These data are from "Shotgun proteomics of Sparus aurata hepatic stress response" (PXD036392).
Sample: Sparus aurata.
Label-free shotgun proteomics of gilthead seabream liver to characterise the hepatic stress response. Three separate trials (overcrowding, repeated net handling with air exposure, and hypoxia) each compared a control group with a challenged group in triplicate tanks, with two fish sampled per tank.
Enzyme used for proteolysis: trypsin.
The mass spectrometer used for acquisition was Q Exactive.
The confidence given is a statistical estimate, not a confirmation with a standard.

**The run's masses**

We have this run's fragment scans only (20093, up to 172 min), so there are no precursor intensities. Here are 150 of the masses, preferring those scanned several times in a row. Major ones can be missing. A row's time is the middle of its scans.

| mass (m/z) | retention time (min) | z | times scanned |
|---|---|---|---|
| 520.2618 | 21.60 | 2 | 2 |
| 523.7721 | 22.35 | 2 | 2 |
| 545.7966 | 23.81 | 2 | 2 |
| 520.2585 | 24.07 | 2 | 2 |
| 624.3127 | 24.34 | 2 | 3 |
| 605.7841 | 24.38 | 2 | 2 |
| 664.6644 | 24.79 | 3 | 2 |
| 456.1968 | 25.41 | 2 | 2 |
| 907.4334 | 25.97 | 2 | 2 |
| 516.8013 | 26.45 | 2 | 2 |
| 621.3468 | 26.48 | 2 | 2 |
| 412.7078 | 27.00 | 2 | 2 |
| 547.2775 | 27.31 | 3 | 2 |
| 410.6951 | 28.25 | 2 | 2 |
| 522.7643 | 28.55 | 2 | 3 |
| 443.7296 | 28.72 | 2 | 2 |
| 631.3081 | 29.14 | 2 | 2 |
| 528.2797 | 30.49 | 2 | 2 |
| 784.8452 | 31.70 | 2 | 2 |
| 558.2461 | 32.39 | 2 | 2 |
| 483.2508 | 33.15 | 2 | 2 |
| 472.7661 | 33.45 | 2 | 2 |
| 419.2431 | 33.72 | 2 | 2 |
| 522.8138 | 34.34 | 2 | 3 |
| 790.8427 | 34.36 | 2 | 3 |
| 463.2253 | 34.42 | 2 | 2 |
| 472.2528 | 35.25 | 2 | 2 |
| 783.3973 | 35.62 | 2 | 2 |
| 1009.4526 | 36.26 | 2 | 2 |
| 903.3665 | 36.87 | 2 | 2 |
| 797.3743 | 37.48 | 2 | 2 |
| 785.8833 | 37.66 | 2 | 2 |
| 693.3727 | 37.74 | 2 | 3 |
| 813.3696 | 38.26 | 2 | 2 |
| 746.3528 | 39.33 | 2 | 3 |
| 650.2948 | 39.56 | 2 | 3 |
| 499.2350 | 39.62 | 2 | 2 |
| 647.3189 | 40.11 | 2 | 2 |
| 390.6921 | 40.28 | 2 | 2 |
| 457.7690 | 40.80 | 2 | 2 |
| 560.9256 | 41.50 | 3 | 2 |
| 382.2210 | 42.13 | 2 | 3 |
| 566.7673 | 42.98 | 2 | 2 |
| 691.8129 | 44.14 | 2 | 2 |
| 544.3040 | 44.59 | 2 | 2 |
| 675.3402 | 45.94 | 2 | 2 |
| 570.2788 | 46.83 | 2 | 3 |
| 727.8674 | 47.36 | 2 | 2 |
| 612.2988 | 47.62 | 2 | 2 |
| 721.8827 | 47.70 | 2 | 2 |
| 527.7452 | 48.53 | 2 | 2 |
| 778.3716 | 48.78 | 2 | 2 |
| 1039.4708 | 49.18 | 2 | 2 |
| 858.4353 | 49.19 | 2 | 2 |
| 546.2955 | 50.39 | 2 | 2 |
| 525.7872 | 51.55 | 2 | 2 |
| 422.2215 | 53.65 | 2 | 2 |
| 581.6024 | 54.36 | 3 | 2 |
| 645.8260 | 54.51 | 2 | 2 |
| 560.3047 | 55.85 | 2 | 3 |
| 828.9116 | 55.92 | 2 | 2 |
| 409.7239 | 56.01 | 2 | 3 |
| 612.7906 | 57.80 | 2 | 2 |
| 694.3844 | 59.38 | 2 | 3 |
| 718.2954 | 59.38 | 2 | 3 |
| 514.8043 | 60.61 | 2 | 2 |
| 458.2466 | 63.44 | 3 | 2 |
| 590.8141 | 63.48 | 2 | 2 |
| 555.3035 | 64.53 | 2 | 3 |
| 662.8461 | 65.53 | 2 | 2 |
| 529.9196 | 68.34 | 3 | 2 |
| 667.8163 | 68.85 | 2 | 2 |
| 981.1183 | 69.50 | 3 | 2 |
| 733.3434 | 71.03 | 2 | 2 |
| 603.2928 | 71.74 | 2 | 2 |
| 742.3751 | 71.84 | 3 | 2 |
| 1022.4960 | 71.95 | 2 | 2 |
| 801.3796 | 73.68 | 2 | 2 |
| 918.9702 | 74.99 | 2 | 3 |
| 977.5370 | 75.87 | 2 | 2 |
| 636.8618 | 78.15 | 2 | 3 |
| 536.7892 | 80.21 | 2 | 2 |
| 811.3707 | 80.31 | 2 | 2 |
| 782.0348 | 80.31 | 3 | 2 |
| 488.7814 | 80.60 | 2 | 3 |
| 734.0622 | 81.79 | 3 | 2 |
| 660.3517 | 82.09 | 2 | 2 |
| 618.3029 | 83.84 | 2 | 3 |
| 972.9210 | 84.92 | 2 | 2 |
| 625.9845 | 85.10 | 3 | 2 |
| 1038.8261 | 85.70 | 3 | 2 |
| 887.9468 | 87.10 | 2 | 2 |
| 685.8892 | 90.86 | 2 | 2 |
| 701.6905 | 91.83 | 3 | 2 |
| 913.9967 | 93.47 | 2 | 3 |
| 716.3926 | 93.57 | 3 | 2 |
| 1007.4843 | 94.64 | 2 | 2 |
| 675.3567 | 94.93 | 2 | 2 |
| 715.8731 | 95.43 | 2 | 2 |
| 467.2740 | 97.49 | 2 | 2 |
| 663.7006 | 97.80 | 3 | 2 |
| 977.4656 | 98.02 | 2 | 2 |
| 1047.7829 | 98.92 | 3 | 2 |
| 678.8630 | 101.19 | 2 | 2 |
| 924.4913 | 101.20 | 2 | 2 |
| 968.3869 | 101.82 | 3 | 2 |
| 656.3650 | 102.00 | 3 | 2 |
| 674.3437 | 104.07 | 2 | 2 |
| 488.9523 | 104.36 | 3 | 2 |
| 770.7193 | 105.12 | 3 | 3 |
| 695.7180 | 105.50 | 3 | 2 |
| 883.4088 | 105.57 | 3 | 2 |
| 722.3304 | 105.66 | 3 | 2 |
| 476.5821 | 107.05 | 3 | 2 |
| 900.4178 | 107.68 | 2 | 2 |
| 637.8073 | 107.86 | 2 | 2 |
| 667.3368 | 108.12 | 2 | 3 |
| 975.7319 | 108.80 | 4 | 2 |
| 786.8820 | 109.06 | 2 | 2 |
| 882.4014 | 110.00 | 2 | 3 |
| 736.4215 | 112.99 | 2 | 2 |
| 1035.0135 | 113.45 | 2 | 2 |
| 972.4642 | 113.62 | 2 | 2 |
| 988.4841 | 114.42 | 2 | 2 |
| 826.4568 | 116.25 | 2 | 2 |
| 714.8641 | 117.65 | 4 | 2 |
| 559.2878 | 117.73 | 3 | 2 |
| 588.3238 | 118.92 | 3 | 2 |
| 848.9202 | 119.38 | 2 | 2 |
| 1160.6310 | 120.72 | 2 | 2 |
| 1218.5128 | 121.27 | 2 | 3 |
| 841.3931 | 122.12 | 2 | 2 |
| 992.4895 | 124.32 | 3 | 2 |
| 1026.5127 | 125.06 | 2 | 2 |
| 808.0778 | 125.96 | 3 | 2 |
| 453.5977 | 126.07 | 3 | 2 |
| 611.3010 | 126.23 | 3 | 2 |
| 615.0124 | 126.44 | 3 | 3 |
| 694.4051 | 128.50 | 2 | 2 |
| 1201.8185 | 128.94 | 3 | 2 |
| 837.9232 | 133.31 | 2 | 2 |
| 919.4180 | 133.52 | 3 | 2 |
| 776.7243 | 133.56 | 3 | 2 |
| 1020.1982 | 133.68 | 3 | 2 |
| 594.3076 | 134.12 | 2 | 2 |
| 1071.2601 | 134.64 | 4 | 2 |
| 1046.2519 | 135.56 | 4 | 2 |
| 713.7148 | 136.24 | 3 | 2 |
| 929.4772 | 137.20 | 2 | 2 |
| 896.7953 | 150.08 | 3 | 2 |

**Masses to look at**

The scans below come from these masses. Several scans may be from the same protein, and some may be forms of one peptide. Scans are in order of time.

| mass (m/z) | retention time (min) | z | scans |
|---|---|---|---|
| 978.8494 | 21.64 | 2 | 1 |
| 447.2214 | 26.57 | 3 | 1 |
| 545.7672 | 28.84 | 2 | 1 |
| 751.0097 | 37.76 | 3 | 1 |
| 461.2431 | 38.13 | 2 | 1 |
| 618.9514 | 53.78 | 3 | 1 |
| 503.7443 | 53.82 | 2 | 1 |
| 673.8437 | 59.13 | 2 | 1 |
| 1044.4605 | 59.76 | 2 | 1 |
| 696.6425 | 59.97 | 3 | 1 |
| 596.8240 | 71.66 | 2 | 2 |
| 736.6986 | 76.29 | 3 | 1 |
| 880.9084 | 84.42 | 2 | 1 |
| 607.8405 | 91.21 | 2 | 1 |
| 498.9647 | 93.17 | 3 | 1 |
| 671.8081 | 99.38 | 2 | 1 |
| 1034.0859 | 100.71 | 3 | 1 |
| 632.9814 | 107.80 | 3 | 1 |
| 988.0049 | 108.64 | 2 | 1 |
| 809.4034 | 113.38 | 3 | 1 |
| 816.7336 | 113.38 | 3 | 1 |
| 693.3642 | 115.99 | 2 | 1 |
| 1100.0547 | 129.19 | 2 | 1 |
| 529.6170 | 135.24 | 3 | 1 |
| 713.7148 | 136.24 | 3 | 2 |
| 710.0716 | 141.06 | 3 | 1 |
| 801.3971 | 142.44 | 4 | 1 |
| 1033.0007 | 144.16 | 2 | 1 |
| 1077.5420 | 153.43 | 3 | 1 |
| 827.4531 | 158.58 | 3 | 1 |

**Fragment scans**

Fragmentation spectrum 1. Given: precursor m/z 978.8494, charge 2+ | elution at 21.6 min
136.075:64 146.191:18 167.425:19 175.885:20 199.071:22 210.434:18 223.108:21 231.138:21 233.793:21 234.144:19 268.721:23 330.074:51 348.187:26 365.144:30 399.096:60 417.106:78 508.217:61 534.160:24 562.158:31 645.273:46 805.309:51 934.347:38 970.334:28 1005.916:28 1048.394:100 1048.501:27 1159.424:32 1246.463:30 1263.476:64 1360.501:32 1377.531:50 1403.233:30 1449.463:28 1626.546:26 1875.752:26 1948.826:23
Proposed sequence: C(+39.99)GESYNSQNEC(+57.02)HC(+57.02)NSK
How sure: likely
Peaks accounted for: 1048.394 is y8; 417.106 is b4; 1263.476 is y10; 136.075 is immonium Y; 508.217 is y4; 399.096 is b4-H2O; 805.309 is y6; 330.074 is b3; 1377.531 is y11; 645.273 is y5; 934.347 is y7; 1159.424 is y9-NH3; 1360.501 is y11-NH3; 562.158 is b5-H2O; 365.144 is int SYN; 1246.463 is y10-NH3; 1449.463 is b12; 970.334 is p-NH3++; 348.187 is y3; 234.144 is y2

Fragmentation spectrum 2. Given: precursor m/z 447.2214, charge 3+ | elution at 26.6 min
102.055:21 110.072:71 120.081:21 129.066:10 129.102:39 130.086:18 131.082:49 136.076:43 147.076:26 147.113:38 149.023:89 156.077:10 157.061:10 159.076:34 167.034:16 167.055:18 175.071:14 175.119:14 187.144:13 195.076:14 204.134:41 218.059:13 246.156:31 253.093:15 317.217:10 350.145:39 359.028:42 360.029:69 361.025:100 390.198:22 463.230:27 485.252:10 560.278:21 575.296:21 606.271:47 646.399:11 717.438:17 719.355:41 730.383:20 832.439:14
Proposed sequence: ASPDHIISEGEGK
How sure: near certain
Peaks accounted for: 110.072 is immonium H; 131.082 is a2; 606.271 is y6; 204.134 is y2; 719.355 is y7; 350.145 is int PDH; 129.102 is y1-H2O; 147.113 is y1; 159.076 is b2; 463.230 is int PDHI; 390.198 is y4; 102.055 is immonium E; 130.086 is y1-NH3; 832.439 is y8; 485.252 is y9++

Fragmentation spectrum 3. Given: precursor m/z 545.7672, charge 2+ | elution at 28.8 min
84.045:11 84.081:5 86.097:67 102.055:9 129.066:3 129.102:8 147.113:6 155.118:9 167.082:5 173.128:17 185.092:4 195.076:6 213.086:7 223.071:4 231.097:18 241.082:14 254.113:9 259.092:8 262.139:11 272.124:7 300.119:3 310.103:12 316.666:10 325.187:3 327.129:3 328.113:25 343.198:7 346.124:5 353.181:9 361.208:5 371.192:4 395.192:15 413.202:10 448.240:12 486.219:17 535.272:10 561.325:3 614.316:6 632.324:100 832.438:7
Proposed sequence: EESIPSSVDK
How sure: near certain
Peaks accounted for: 632.324 is y6; 86.097 is immonium L/I; 328.113 is b3-H2O; 231.097 is a2; 486.219 is int PSSVD; 241.082 is b2-H2O; 448.240 is y4; 84.045 is immonium E-H2O; 262.139 is y2; 316.666 is y6++; 535.272 is y5; 102.055 is a1; 254.113 is int PSS-H2O; 259.092 is b2; 129.102 is y1-H2O; 832.438 is y8; 343.198 is y3-H2O; 272.124 is int PSS; 614.316 is y6-H2O; 147.113 is y1; 346.124 is b3; 84.081 is immonium K-NH3; 361.208 is y3; 167.082 is int PS-H2O; 185.092 is int PS; 371.192 is int PSSV

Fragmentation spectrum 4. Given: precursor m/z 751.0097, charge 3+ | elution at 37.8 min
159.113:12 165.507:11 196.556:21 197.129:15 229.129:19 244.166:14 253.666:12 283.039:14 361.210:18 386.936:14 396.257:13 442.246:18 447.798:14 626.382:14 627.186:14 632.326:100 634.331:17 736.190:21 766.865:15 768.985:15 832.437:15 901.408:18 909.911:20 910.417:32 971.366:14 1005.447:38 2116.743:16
Compared with scan 3, this peptide measures about 1160.49 Da heavier. Recurring here: that scan's y3, y6 and y8.
Proposed sequence: AAVSETC(+57.02)PC(+57.02)GKEESIPSSVDK
How sure: very likely
Peaks accounted for: 632.326 is y6; 1005.447 is y18++; 361.210 is y3; 766.865 is y14++; 832.437 is y8

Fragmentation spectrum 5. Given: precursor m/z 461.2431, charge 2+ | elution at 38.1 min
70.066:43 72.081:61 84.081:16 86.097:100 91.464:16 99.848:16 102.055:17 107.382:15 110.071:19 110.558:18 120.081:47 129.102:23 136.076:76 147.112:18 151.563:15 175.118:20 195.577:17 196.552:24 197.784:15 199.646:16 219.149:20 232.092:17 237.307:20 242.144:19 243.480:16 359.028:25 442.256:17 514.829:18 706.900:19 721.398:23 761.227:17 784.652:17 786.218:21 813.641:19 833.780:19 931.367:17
Proposed sequence: unidentified

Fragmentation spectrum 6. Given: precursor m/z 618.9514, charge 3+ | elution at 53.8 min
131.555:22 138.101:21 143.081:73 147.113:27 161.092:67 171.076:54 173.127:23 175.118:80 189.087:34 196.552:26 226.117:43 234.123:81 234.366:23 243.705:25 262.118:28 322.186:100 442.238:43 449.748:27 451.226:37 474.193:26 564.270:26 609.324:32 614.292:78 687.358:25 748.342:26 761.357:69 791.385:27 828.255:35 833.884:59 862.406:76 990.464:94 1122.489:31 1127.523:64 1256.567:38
Proposed sequence: STGPQQEHQTFYEFR
How sure: near certain
Peaks accounted for: 322.186 is y2; 990.464 is y7; 175.118 is y1; 614.292 is y4; 862.406 is y6; 761.357 is y5; 161.092 is a2; 1127.523 is y8; 833.884 is y13++; 171.076 is b2-H2O; 226.117 is y3++; 1256.567 is y9; 451.226 is y3; 189.087 is b2; 564.270 is y8++

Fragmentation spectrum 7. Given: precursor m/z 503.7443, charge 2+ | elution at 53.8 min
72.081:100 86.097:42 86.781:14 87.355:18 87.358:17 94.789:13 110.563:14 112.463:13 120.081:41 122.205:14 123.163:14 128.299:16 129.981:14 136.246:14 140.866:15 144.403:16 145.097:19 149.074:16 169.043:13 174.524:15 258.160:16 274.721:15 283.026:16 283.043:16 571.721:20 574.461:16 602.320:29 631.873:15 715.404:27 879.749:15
Proposed sequence: MC(+57.02)LGEGLAR
How sure: likely
Peaks accounted for: 86.097 is immonium L/I; 602.320 is y6; 715.404 is y7

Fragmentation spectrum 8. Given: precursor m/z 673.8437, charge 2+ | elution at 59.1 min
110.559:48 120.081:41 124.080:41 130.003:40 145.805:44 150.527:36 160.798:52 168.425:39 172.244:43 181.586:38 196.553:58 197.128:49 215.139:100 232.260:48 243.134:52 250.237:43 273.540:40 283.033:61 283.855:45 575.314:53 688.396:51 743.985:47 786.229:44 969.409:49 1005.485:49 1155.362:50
Proposed sequence: ELVDDSINNVTK
How sure: very likely
Peaks accounted for: 215.139 is a2; 575.314 is y5; 243.134 is b2; 688.396 is y6; 1005.485 is y9

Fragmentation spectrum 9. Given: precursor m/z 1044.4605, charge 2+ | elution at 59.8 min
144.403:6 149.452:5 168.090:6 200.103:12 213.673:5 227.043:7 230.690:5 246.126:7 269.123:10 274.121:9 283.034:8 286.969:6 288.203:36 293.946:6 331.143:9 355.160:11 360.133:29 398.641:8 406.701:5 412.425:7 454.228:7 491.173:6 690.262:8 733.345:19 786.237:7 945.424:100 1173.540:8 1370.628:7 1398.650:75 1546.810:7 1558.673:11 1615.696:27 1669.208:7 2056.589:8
Proposed sequence: AQC(+57.02)LGC(+57.02)PQEVPDNSEDLR
How sure: near certain
Peaks accounted for: 945.424 is y8; 1398.650 is y12; 288.203 is y2; 360.133 is b3; 1615.696 is y14; 733.345 is y6; 200.103 is b2; 1558.673 is y13; 355.160 is int PQE; 331.143 is int C(+57.02)LG; 274.121 is int C(+57.02)L; 690.262 is b6; 1173.540 is y10; 246.126 is int C(+57.02)L-CO; 454.228 is int PQEV; 491.173 is int C(+57.02)LGC(+57.02)

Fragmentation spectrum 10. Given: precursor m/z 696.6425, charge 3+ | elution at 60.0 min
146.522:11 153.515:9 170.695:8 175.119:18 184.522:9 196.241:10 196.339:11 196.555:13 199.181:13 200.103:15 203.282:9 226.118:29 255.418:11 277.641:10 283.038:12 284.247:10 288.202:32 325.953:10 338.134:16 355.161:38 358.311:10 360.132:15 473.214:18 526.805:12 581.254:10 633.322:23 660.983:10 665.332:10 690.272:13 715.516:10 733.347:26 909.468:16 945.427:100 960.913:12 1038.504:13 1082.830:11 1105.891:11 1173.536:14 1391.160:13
Same neutral mass as scan 9, at another charge and at about the same time. Shared peaks include scan 9's b2, b3, b6, y2, y6, y8 and y10.
Proposed sequence: AQC(+57.02)LGC(+57.02)PQEVPDNSEDLR
How sure: near certain
Peaks accounted for: 945.427 is y8; 355.161 is int PQE; 288.202 is y2; 733.347 is y6; 473.214 is b4; 175.119 is y1; 360.132 is b3; 200.103 is b2; 1173.536 is y10; 690.272 is b6

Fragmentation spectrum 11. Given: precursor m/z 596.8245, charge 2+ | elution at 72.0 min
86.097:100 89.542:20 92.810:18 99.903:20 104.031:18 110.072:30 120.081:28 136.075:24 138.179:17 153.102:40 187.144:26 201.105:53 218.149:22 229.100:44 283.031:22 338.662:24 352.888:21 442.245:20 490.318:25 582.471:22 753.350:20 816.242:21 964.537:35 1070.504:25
Proposed sequence: PMFVVSTNVAK
How sure: toss-up
Peaks accounted for: 201.105 is a2; 229.100 is b2; 964.537 is y9; 120.081 is immonium F; 218.149 is y2

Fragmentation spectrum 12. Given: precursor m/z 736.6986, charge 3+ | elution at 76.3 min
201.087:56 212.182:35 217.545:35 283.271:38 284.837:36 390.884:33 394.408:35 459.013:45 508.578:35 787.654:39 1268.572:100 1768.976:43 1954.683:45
Proposed sequence: EALEQAGLKPADIDC(+57.02)VSYTK
How sure: long shot
Peaks accounted for: 1268.572 is y11; 201.087 is b2

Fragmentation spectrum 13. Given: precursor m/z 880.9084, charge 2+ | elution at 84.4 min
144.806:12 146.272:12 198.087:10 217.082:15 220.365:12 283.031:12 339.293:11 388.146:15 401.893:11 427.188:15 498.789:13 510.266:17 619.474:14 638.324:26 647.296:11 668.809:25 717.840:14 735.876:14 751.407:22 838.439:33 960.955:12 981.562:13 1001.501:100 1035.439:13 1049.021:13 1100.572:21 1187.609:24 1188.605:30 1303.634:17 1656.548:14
Proposed sequence: SENGADSVYSLQFTSR
How sure: near certain
Peaks accounted for: 1001.501 is y8; 838.439 is y7; 1188.605 is y10 M+1; 638.324 is y5; 1187.609 is y10; 751.407 is y6; 1100.572 is y9; 510.266 is y4; 388.146 is b4; 217.082 is b2

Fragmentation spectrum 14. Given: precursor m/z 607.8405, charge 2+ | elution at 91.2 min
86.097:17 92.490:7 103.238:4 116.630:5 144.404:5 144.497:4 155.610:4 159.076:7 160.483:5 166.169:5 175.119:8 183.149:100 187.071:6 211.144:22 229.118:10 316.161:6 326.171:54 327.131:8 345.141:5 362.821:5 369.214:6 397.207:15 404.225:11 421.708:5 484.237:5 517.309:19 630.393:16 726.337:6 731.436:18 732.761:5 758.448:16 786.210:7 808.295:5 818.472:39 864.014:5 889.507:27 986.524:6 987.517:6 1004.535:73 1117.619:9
Proposed sequence: PLDASTILASAR
How sure: near certain
Peaks accounted for: 183.149 is a2; 1004.535 is y10; 326.171 is b3; 818.472 is y8; 889.507 is y9; 211.144 is b2; 517.309 is y5; 731.436 is y7; 86.097 is immonium L/I; 630.393 is y6; 397.207 is b4; 404.225 is y4; 229.118 is int LD; 1117.619 is y11; 175.119 is y1; 159.076 is int AS; 987.517 is y10-NH3; 316.161 is y3-NH3; 187.071 is int DA; 986.524 is y10-H2O; 369.214 is a4; 484.237 is b5

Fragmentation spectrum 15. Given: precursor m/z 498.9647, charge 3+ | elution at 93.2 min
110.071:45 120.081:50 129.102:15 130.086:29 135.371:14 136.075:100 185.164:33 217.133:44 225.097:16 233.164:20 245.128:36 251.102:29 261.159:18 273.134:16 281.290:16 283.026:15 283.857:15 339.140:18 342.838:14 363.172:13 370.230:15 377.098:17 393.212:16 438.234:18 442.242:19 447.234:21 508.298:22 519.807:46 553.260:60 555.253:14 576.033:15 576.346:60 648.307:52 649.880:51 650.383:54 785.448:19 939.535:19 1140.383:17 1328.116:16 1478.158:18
Proposed sequence: VPFLVAETLPRPR
How sure: very likely
Peaks accounted for: 576.346 is y10++; 650.383 is y11++ M+1; 649.880 is y11++; 120.081 is immonium F; 519.807 is y9++; 508.298 is y4-NH3; 939.535 is y8; 370.230 is y6++

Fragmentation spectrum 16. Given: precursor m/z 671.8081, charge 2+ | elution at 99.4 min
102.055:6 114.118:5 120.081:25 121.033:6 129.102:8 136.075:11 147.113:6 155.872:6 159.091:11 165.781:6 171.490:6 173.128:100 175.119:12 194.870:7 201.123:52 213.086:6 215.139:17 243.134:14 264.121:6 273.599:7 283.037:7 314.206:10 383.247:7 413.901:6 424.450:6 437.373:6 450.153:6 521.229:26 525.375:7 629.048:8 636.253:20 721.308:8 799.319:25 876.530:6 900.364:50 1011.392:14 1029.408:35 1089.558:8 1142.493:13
Proposed sequence: SLLETYDC(+57.02)WR
How sure: near certain
Peaks accounted for: 173.128 is a2; 201.123 is b2; 900.364 is y6; 1029.408 is y7; 521.229 is y3; 799.319 is y5; 636.253 is y4; 215.139 is int LE-CO; 1011.392 is y7-H2O; 243.134 is int LE; 1142.493 is y8; 175.119 is y1; 159.091 is immonium W; 136.075 is immonium Y; 314.206 is b3; 102.055 is immonium E

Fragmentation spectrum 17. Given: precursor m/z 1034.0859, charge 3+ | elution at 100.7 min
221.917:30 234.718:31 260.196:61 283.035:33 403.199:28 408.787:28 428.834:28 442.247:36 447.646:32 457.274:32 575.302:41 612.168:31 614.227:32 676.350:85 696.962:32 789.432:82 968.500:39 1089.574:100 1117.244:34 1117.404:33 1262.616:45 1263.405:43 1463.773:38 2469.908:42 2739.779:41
Proposed sequence: YNNC(+57.02)C(+57.02)SDYADLC(+57.02)DSTGDGGSVITDAEIK
How sure: toss-up
Peaks accounted for: 1089.574 is y11; 676.350 is y6; 789.432 is y7; 260.196 is y2; 1263.405 is b10; 575.302 is y5

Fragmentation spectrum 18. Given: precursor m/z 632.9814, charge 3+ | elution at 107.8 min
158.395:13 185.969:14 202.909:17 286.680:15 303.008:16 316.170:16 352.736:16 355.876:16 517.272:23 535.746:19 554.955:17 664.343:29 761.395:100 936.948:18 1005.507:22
Proposed sequence: GEFVKPEAFMPFSTGPR
How sure: very likely
Peaks accounted for: 761.395 is y7; 664.343 is y6; 517.272 is y5; 1005.507 is b9

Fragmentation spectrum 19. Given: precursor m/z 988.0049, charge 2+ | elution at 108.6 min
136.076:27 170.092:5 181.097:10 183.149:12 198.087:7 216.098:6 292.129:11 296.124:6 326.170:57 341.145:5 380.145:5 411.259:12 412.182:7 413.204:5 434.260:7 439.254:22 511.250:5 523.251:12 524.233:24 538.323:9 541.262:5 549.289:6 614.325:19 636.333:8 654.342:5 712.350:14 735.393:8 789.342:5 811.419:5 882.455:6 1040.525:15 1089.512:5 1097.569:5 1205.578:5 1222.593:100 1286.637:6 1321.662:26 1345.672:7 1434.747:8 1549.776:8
Proposed sequence: QSPIDIVPNEAVYDSSLK
How sure: near certain
Peaks accounted for: 1222.593 is y11; 326.170 is int PID; 136.076 is immonium Y; 1321.662 is y12; 524.233 is b5-NH3; 439.254 is int PIDI; 712.350 is y6; 523.251 is b5-H2O; 538.323 is int PIDIV; 1549.776 is y14; 1434.747 is y13; 636.333 is b6-H2O; 198.087 is b2-H2O; 412.182 is int PNEA; 434.260 is y4; 216.098 is b2; 549.289 is y5; 296.124 is b3-NH3; 882.455 is y8; 511.250 is int PNEAV; 341.145 is int PNE; 541.262 is b5; 413.204 is int SPID; 654.342 is b6; 1205.578 is y11-NH3; 811.419 is y7

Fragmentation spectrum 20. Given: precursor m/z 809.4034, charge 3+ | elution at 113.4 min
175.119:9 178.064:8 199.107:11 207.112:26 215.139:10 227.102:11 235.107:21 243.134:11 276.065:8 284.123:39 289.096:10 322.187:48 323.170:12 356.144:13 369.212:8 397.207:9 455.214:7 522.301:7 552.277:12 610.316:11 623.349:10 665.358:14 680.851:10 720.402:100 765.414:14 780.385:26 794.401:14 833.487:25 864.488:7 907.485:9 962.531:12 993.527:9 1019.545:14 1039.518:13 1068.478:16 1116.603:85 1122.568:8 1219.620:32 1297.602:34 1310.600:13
Proposed sequence: LEPPQTQIDC(+57.02)QPGELPTVFTR
How sure: near certain
Peaks accounted for: 720.402 is y6; 1116.603 is y10; 284.123 is int PGE; 833.487 is y7; 1019.545 is y9; 665.358 is int PPQTQI; 794.401 is b7; 1310.600 is b11; 962.531 is y8; 552.277 is int PPQTQ; 323.170 is int PPQ; 243.134 is b2; 199.107 is int PT; 227.102 is int EP; 289.096 is int C(+57.02)Q; 623.349 is y5; 215.139 is a2; 397.207 is int PGEL; 175.119 is y1; 907.485 is b8; 276.065 is int DC(+57.02); 522.301 is y4
Apparently also in the isolation window: SFYPEEVSSMVLTK, 2+, precursor 808.90. Ions: 235.107 is b2; 765.414 is y7; 864.488 is y8; 993.527 is y9; 1122.568 is y10; 1219.620 is y11

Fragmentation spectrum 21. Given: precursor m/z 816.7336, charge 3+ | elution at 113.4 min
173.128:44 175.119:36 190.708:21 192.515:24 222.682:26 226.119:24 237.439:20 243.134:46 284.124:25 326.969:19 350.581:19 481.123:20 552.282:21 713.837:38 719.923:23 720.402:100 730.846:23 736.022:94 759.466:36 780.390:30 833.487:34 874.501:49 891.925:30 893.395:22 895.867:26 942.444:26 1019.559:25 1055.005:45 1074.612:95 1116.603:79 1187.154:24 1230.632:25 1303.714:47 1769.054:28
Proposed sequence: LEPPQTQIDC(+57.02)QPGELPTVFTR + a sodium ion in place of a proton (+21.982 Da) (site open)
How sure: toss-up
Peaks accounted for: 720.402 is y6; 736.022 is y19+++; 1116.603 is y10; 243.134 is b2; 1055.005 is y18++; 175.119 is y1; 833.487 is y7; 891.925 is y15++; 942.444 is y16++; 1019.559 is y9; 284.124 is int PGE

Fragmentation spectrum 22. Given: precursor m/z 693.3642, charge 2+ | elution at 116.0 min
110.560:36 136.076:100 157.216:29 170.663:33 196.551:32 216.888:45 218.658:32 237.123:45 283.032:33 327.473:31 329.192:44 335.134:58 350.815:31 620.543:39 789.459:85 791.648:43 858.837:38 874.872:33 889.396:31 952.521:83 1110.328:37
Proposed sequence: YGNVYSIFIGPR
How sure: very likely
Peaks accounted for: 136.076 is immonium Y; 789.459 is y7; 952.521 is y8; 335.134 is b3; 329.192 is y3

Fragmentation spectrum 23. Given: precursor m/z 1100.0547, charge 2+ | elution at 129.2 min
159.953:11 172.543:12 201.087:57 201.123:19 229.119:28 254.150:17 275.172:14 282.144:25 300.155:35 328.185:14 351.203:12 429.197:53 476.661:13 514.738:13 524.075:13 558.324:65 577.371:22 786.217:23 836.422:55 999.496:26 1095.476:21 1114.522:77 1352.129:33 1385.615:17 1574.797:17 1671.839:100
Proposed sequence: EVAEVPPGVLIFC(+57.02)DDPSVQK
How sure: very likely
Peaks accounted for: 1671.839 is y15; 558.324 is y5; 201.087 is int AE; 836.422 is y15++; 429.197 is b4; 300.155 is b3; 229.119 is b2; 282.144 is b3-H2O; 577.371 is int PPGVLI; 1095.476 is y9; 201.123 is a2; 1574.797 is y14; 254.150 is int PGV; 275.172 is y2; 351.203 is int VPPG

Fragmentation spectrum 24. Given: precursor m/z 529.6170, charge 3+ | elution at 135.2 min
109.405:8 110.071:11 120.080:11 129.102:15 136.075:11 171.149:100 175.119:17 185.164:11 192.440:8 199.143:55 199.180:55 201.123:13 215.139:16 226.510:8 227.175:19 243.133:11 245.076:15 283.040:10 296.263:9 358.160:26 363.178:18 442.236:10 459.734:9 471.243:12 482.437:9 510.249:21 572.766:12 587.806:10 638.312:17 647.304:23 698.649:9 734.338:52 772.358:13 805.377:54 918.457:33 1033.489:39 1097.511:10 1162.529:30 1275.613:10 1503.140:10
Proposed sequence: VVLLEDLASHFGMR
How sure: near certain
Peaks accounted for: 171.149 is a2; 199.180 is int LL-CO; 199.143 is b2; 805.377 is y7; 734.338 is y6; 1033.489 is y9; 918.457 is y8; 1162.529 is y10; 358.160 is int LED; 647.304 is y5; 510.249 is y4; 227.175 is int LL; 363.178 is y3; 175.119 is y1; 638.312 is y11++; 215.139 is int LE-CO; 245.076 is int ED; 572.766 is y10-H2O++; 471.243 is int LLED; 243.133 is int LE; 110.071 is immonium H; 120.080 is immonium F; 1275.613 is y11; 459.734 is y8++

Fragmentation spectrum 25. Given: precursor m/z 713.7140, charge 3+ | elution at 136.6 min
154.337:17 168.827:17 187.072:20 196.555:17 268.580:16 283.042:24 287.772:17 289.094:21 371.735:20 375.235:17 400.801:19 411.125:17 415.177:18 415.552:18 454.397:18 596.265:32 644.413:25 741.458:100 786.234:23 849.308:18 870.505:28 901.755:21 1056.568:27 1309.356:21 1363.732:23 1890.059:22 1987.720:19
Proposed sequence: EGGLGEAVLSAVGEEPGIVVTR
How sure: very likely
Peaks accounted for: 741.458 is y7; 596.265 is b7-H2O; 870.505 is y8; 1056.568 is y10; 644.413 is y6; 187.072 is b2; 375.235 is y3

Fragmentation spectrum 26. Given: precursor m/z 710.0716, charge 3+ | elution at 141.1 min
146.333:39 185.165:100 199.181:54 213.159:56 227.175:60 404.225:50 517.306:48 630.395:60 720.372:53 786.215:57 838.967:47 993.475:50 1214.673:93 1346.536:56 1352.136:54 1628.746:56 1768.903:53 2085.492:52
Against scan 14, the neutral mass is about 913.53 Da heavier. Shared peaks include that scan's y4, y5 and y6.
Proposed sequence: VIDPFTIKPLDASTILASAR
How sure: very likely
Peaks accounted for: 185.165 is a2; 1214.673 is y12; 630.395 is y6; 213.159 is b2; 404.225 is y4; 517.306 is y5

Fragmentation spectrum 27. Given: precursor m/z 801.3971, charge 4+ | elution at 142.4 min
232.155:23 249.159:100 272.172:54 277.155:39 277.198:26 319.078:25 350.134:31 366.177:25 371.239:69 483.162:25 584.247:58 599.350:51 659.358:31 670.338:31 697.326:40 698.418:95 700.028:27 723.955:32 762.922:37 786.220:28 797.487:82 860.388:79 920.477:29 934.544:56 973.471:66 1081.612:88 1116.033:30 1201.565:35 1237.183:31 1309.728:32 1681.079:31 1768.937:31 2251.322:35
Proposed sequence: YISPFHDIPMYADESQNIFHVVVEVPR
How sure: very likely
Peaks accounted for: 249.159 is a2; 698.418 is y6; 1081.612 is y9; 797.487 is y7; 860.388 is b7; 371.239 is y3; 973.471 is b8; 934.544 is y8; 272.172 is y2; 599.350 is y5; 277.155 is b2; 1201.565 is b10; 350.134 is int YAD; 366.177 is int HDI

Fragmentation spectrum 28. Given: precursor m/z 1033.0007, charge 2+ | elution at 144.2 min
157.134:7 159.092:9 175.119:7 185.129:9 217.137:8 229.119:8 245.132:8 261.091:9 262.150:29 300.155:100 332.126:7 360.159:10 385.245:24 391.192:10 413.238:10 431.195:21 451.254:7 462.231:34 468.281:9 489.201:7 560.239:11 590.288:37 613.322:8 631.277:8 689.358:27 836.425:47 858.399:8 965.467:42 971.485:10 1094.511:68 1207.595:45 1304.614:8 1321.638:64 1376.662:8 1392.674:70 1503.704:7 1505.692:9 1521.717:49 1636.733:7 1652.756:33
Proposed sequence: LADLMEANLEEFVQAESR
How sure: near certain
Peaks accounted for: 300.155 is b3; 1392.674 is y12; 1094.511 is y9; 1321.638 is y11; 1521.717 is y13; 836.425 is y7; 1207.595 is y10; 965.467 is y8; 590.288 is y5; 462.231 is y4; 1652.756 is y14; 262.150 is y2; 689.358 is y6; 385.245 is a4; 431.195 is int ADLM; 360.159 is int DLM; 971.485 is b9; 413.238 is b4; 391.192 is y3; 185.129 is b2; 261.091 is int ME; 217.137 is int LM-CO; 858.399 is b8; 229.119 is int DL; 1304.614 is y11-NH3; 245.132 is int LM; 332.126 is int MEA; 489.201 is int DLME; 175.119 is y1; 1503.704 is y13-H2O; 157.134 is a2

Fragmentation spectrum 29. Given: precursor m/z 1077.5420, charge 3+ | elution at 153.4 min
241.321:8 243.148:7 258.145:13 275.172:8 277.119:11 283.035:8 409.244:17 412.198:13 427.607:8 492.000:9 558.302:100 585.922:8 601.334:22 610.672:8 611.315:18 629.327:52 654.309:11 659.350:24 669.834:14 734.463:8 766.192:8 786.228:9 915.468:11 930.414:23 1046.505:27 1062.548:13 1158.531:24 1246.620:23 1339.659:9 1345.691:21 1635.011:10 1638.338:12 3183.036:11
Proposed sequence: GYPPTIPGDAALEFEVEVVSLMQQTPWQK
How sure: very likely
Peaks accounted for: 558.302 is y4; 629.327 is b6; 1046.505 is y8; 659.350 is y5; 1246.620 is y10; 601.334 is a6; 1345.691 is y11; 611.315 is b6-H2O; 409.244 is int PPTI; 258.145 is y2-NH3; 412.198 is int PWQ; 915.468 is y7; 277.119 is int EF; 275.172 is y2

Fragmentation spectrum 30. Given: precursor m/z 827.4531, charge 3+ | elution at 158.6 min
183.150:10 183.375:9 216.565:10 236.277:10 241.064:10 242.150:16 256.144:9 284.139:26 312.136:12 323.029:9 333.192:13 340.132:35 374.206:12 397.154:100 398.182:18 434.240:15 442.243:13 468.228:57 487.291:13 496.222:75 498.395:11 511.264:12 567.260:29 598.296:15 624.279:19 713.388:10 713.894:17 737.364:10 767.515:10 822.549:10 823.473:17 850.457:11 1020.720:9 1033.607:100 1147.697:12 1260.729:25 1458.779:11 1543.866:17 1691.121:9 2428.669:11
Proposed sequence: C(+39.99)PVGVAGLISPWNLPLYLLTWK
How sure: likely
Peaks accounted for: 397.154 is b4; 1033.607 is y8; 496.222 is b5; 468.228 is a5; 340.132 is b3; 567.260 is b6; 284.139 is int PW; 1260.729 is y10; 624.279 is b7; 398.182 is int PWN; 1543.866 is y12; 823.473 is y6; 242.150 is int AGL; 434.240 is y3; 487.291 is int LPLY; 333.192 is y2; 312.136 is a3; 374.206 is int PLY; 511.264 is int PWNL; 850.457 is b9; 737.364 is b8; 241.064 is b2; 256.144 is int PW-CO

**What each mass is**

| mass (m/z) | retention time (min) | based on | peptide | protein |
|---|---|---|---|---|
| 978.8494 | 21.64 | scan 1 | C(+39.99)GESYNSQNEC(+57.02)HC(+57.02)NSK (uncertain) | ENDOU, if the peptide is right |
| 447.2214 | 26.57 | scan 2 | ASPDHIISEGEGK | TST |
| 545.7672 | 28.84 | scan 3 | EESIPSSVDK | PPA1 |
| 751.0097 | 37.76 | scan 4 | AAVSETC(+57.02)PC(+57.02)GKEESIPSSVDK | PPA1 |
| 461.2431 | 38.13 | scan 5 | unlabelled | - |
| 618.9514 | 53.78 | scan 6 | STGPQQEHQTFYEFR | NIPSNAP3B |
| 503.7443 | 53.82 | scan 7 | MC(+57.02)LGEGLAR (uncertain) | Cytochrome P450, family 2, subfamily X, polypeptide 9 (A0A671VJ39), if the peptide is right |
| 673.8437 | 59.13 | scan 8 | ELVDDSINNVTK | PCMT1 |
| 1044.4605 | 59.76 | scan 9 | AQC(+57.02)LGC(+57.02)PQEVPDNSEDLR | kng1 |
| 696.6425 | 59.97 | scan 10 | AQC(+57.02)LGC(+57.02)PQEVPDNSEDLR | kng1 |
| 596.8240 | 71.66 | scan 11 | PMFVVSTNVAK (uncertain) | MIF, if the peptide is right |
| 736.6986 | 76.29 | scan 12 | EALEQAGLKPADIDC(+57.02)VSYTK (only a guess) | OSGEP, if the peptide is right |
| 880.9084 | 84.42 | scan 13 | SENGADSVYSLQFTSR | kng1 |
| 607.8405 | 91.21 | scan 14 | PLDASTILASAR | TKTL2 |
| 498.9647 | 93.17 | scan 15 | VPFLVAETLPRPR | PRKAA1 |
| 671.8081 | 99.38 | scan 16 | SLLETYDC(+57.02)WR | DPYS |
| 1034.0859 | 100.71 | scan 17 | YNNC(+57.02)C(+57.02)SDYADLC(+57.02)DSTGDGGSVITDAEIK (uncertain) | ENDOU, if the peptide is right |
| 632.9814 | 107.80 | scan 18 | GEFVKPEAFMPFSTGPR | Cytochrome P450, family 2, subfamily X, polypeptide 9 (A0A671VJ39) |
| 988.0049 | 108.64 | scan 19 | QSPIDIVPNEAVYDSSLK | cahz |
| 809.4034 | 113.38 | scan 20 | LEPPQTQIDC(+57.02)QPGELPTVFTR | kng1 |
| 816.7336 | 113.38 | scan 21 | LEPPQTQIDC(+57.02)QPGELPTVFTR with a sodium ion in place of a proton (+21.982 Da); the site is not settled (only a guess) | kng1, if the peptide is right |
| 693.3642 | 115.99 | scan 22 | YGNVYSIFIGPR | Cytochrome P450, family 2, subfamily X, polypeptide 9 (A0A671VJ39) |
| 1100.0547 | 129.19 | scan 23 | EVAEVPPGVLIFC(+57.02)DDPSVQK | kng1 |
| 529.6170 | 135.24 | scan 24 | VVLLEDLASHFGMR | DDRGK1 |
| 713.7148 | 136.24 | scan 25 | EGGLGEAVLSAVGEEPGIVVTR | TKTL2 |
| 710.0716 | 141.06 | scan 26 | VIDPFTIKPLDASTILASAR | TKTL2 |
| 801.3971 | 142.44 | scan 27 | YISPFHDIPMYADESQNIFHVVVEVPR | PPA1 |
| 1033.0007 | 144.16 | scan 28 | LADLMEANLEEFVQAESR | ALDH8A1 |
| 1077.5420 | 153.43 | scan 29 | GYPPTIPGDAALEFEVEVVSLMQQTPWQK | fkbp11 |
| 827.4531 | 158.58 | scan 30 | C(+39.99)PVGVAGLISPWNLPLYLLTWK (uncertain) | ALDH8A1, if the peptide is right |

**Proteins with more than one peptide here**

- Scans 3, 4 and 27: 3 peptides of inorganic diphosphatase (PPA1, A0A671XX14). These scans cover residues 27-53 and 264-284 of its 291 residues.
- Scans 9, 10, 13, 20 and 23: 4 peptides of Cystatin kininogen-type domain-containing protein (kng1, A0A671TP38). These scans cover residues 23-42, 72-87, 143-160 and 244-264 of its 380 residues. Scan 21 may belong here too.
- Scans 14, 25 and 26: 3 peptides of Transketolase (TKTL2, A0A671UQV0). These scans cover residues 535-554 and 569-590 of its 626 residues.
- Scans 18 and 22: 2 peptides of Cytochrome P450, family 2, subfamily X, polypeptide 9 (LOC115586055, A0A671VJ39). These scans cover residues 60-71 and 422-438 of its 494 residues. Scan 7 may belong here too.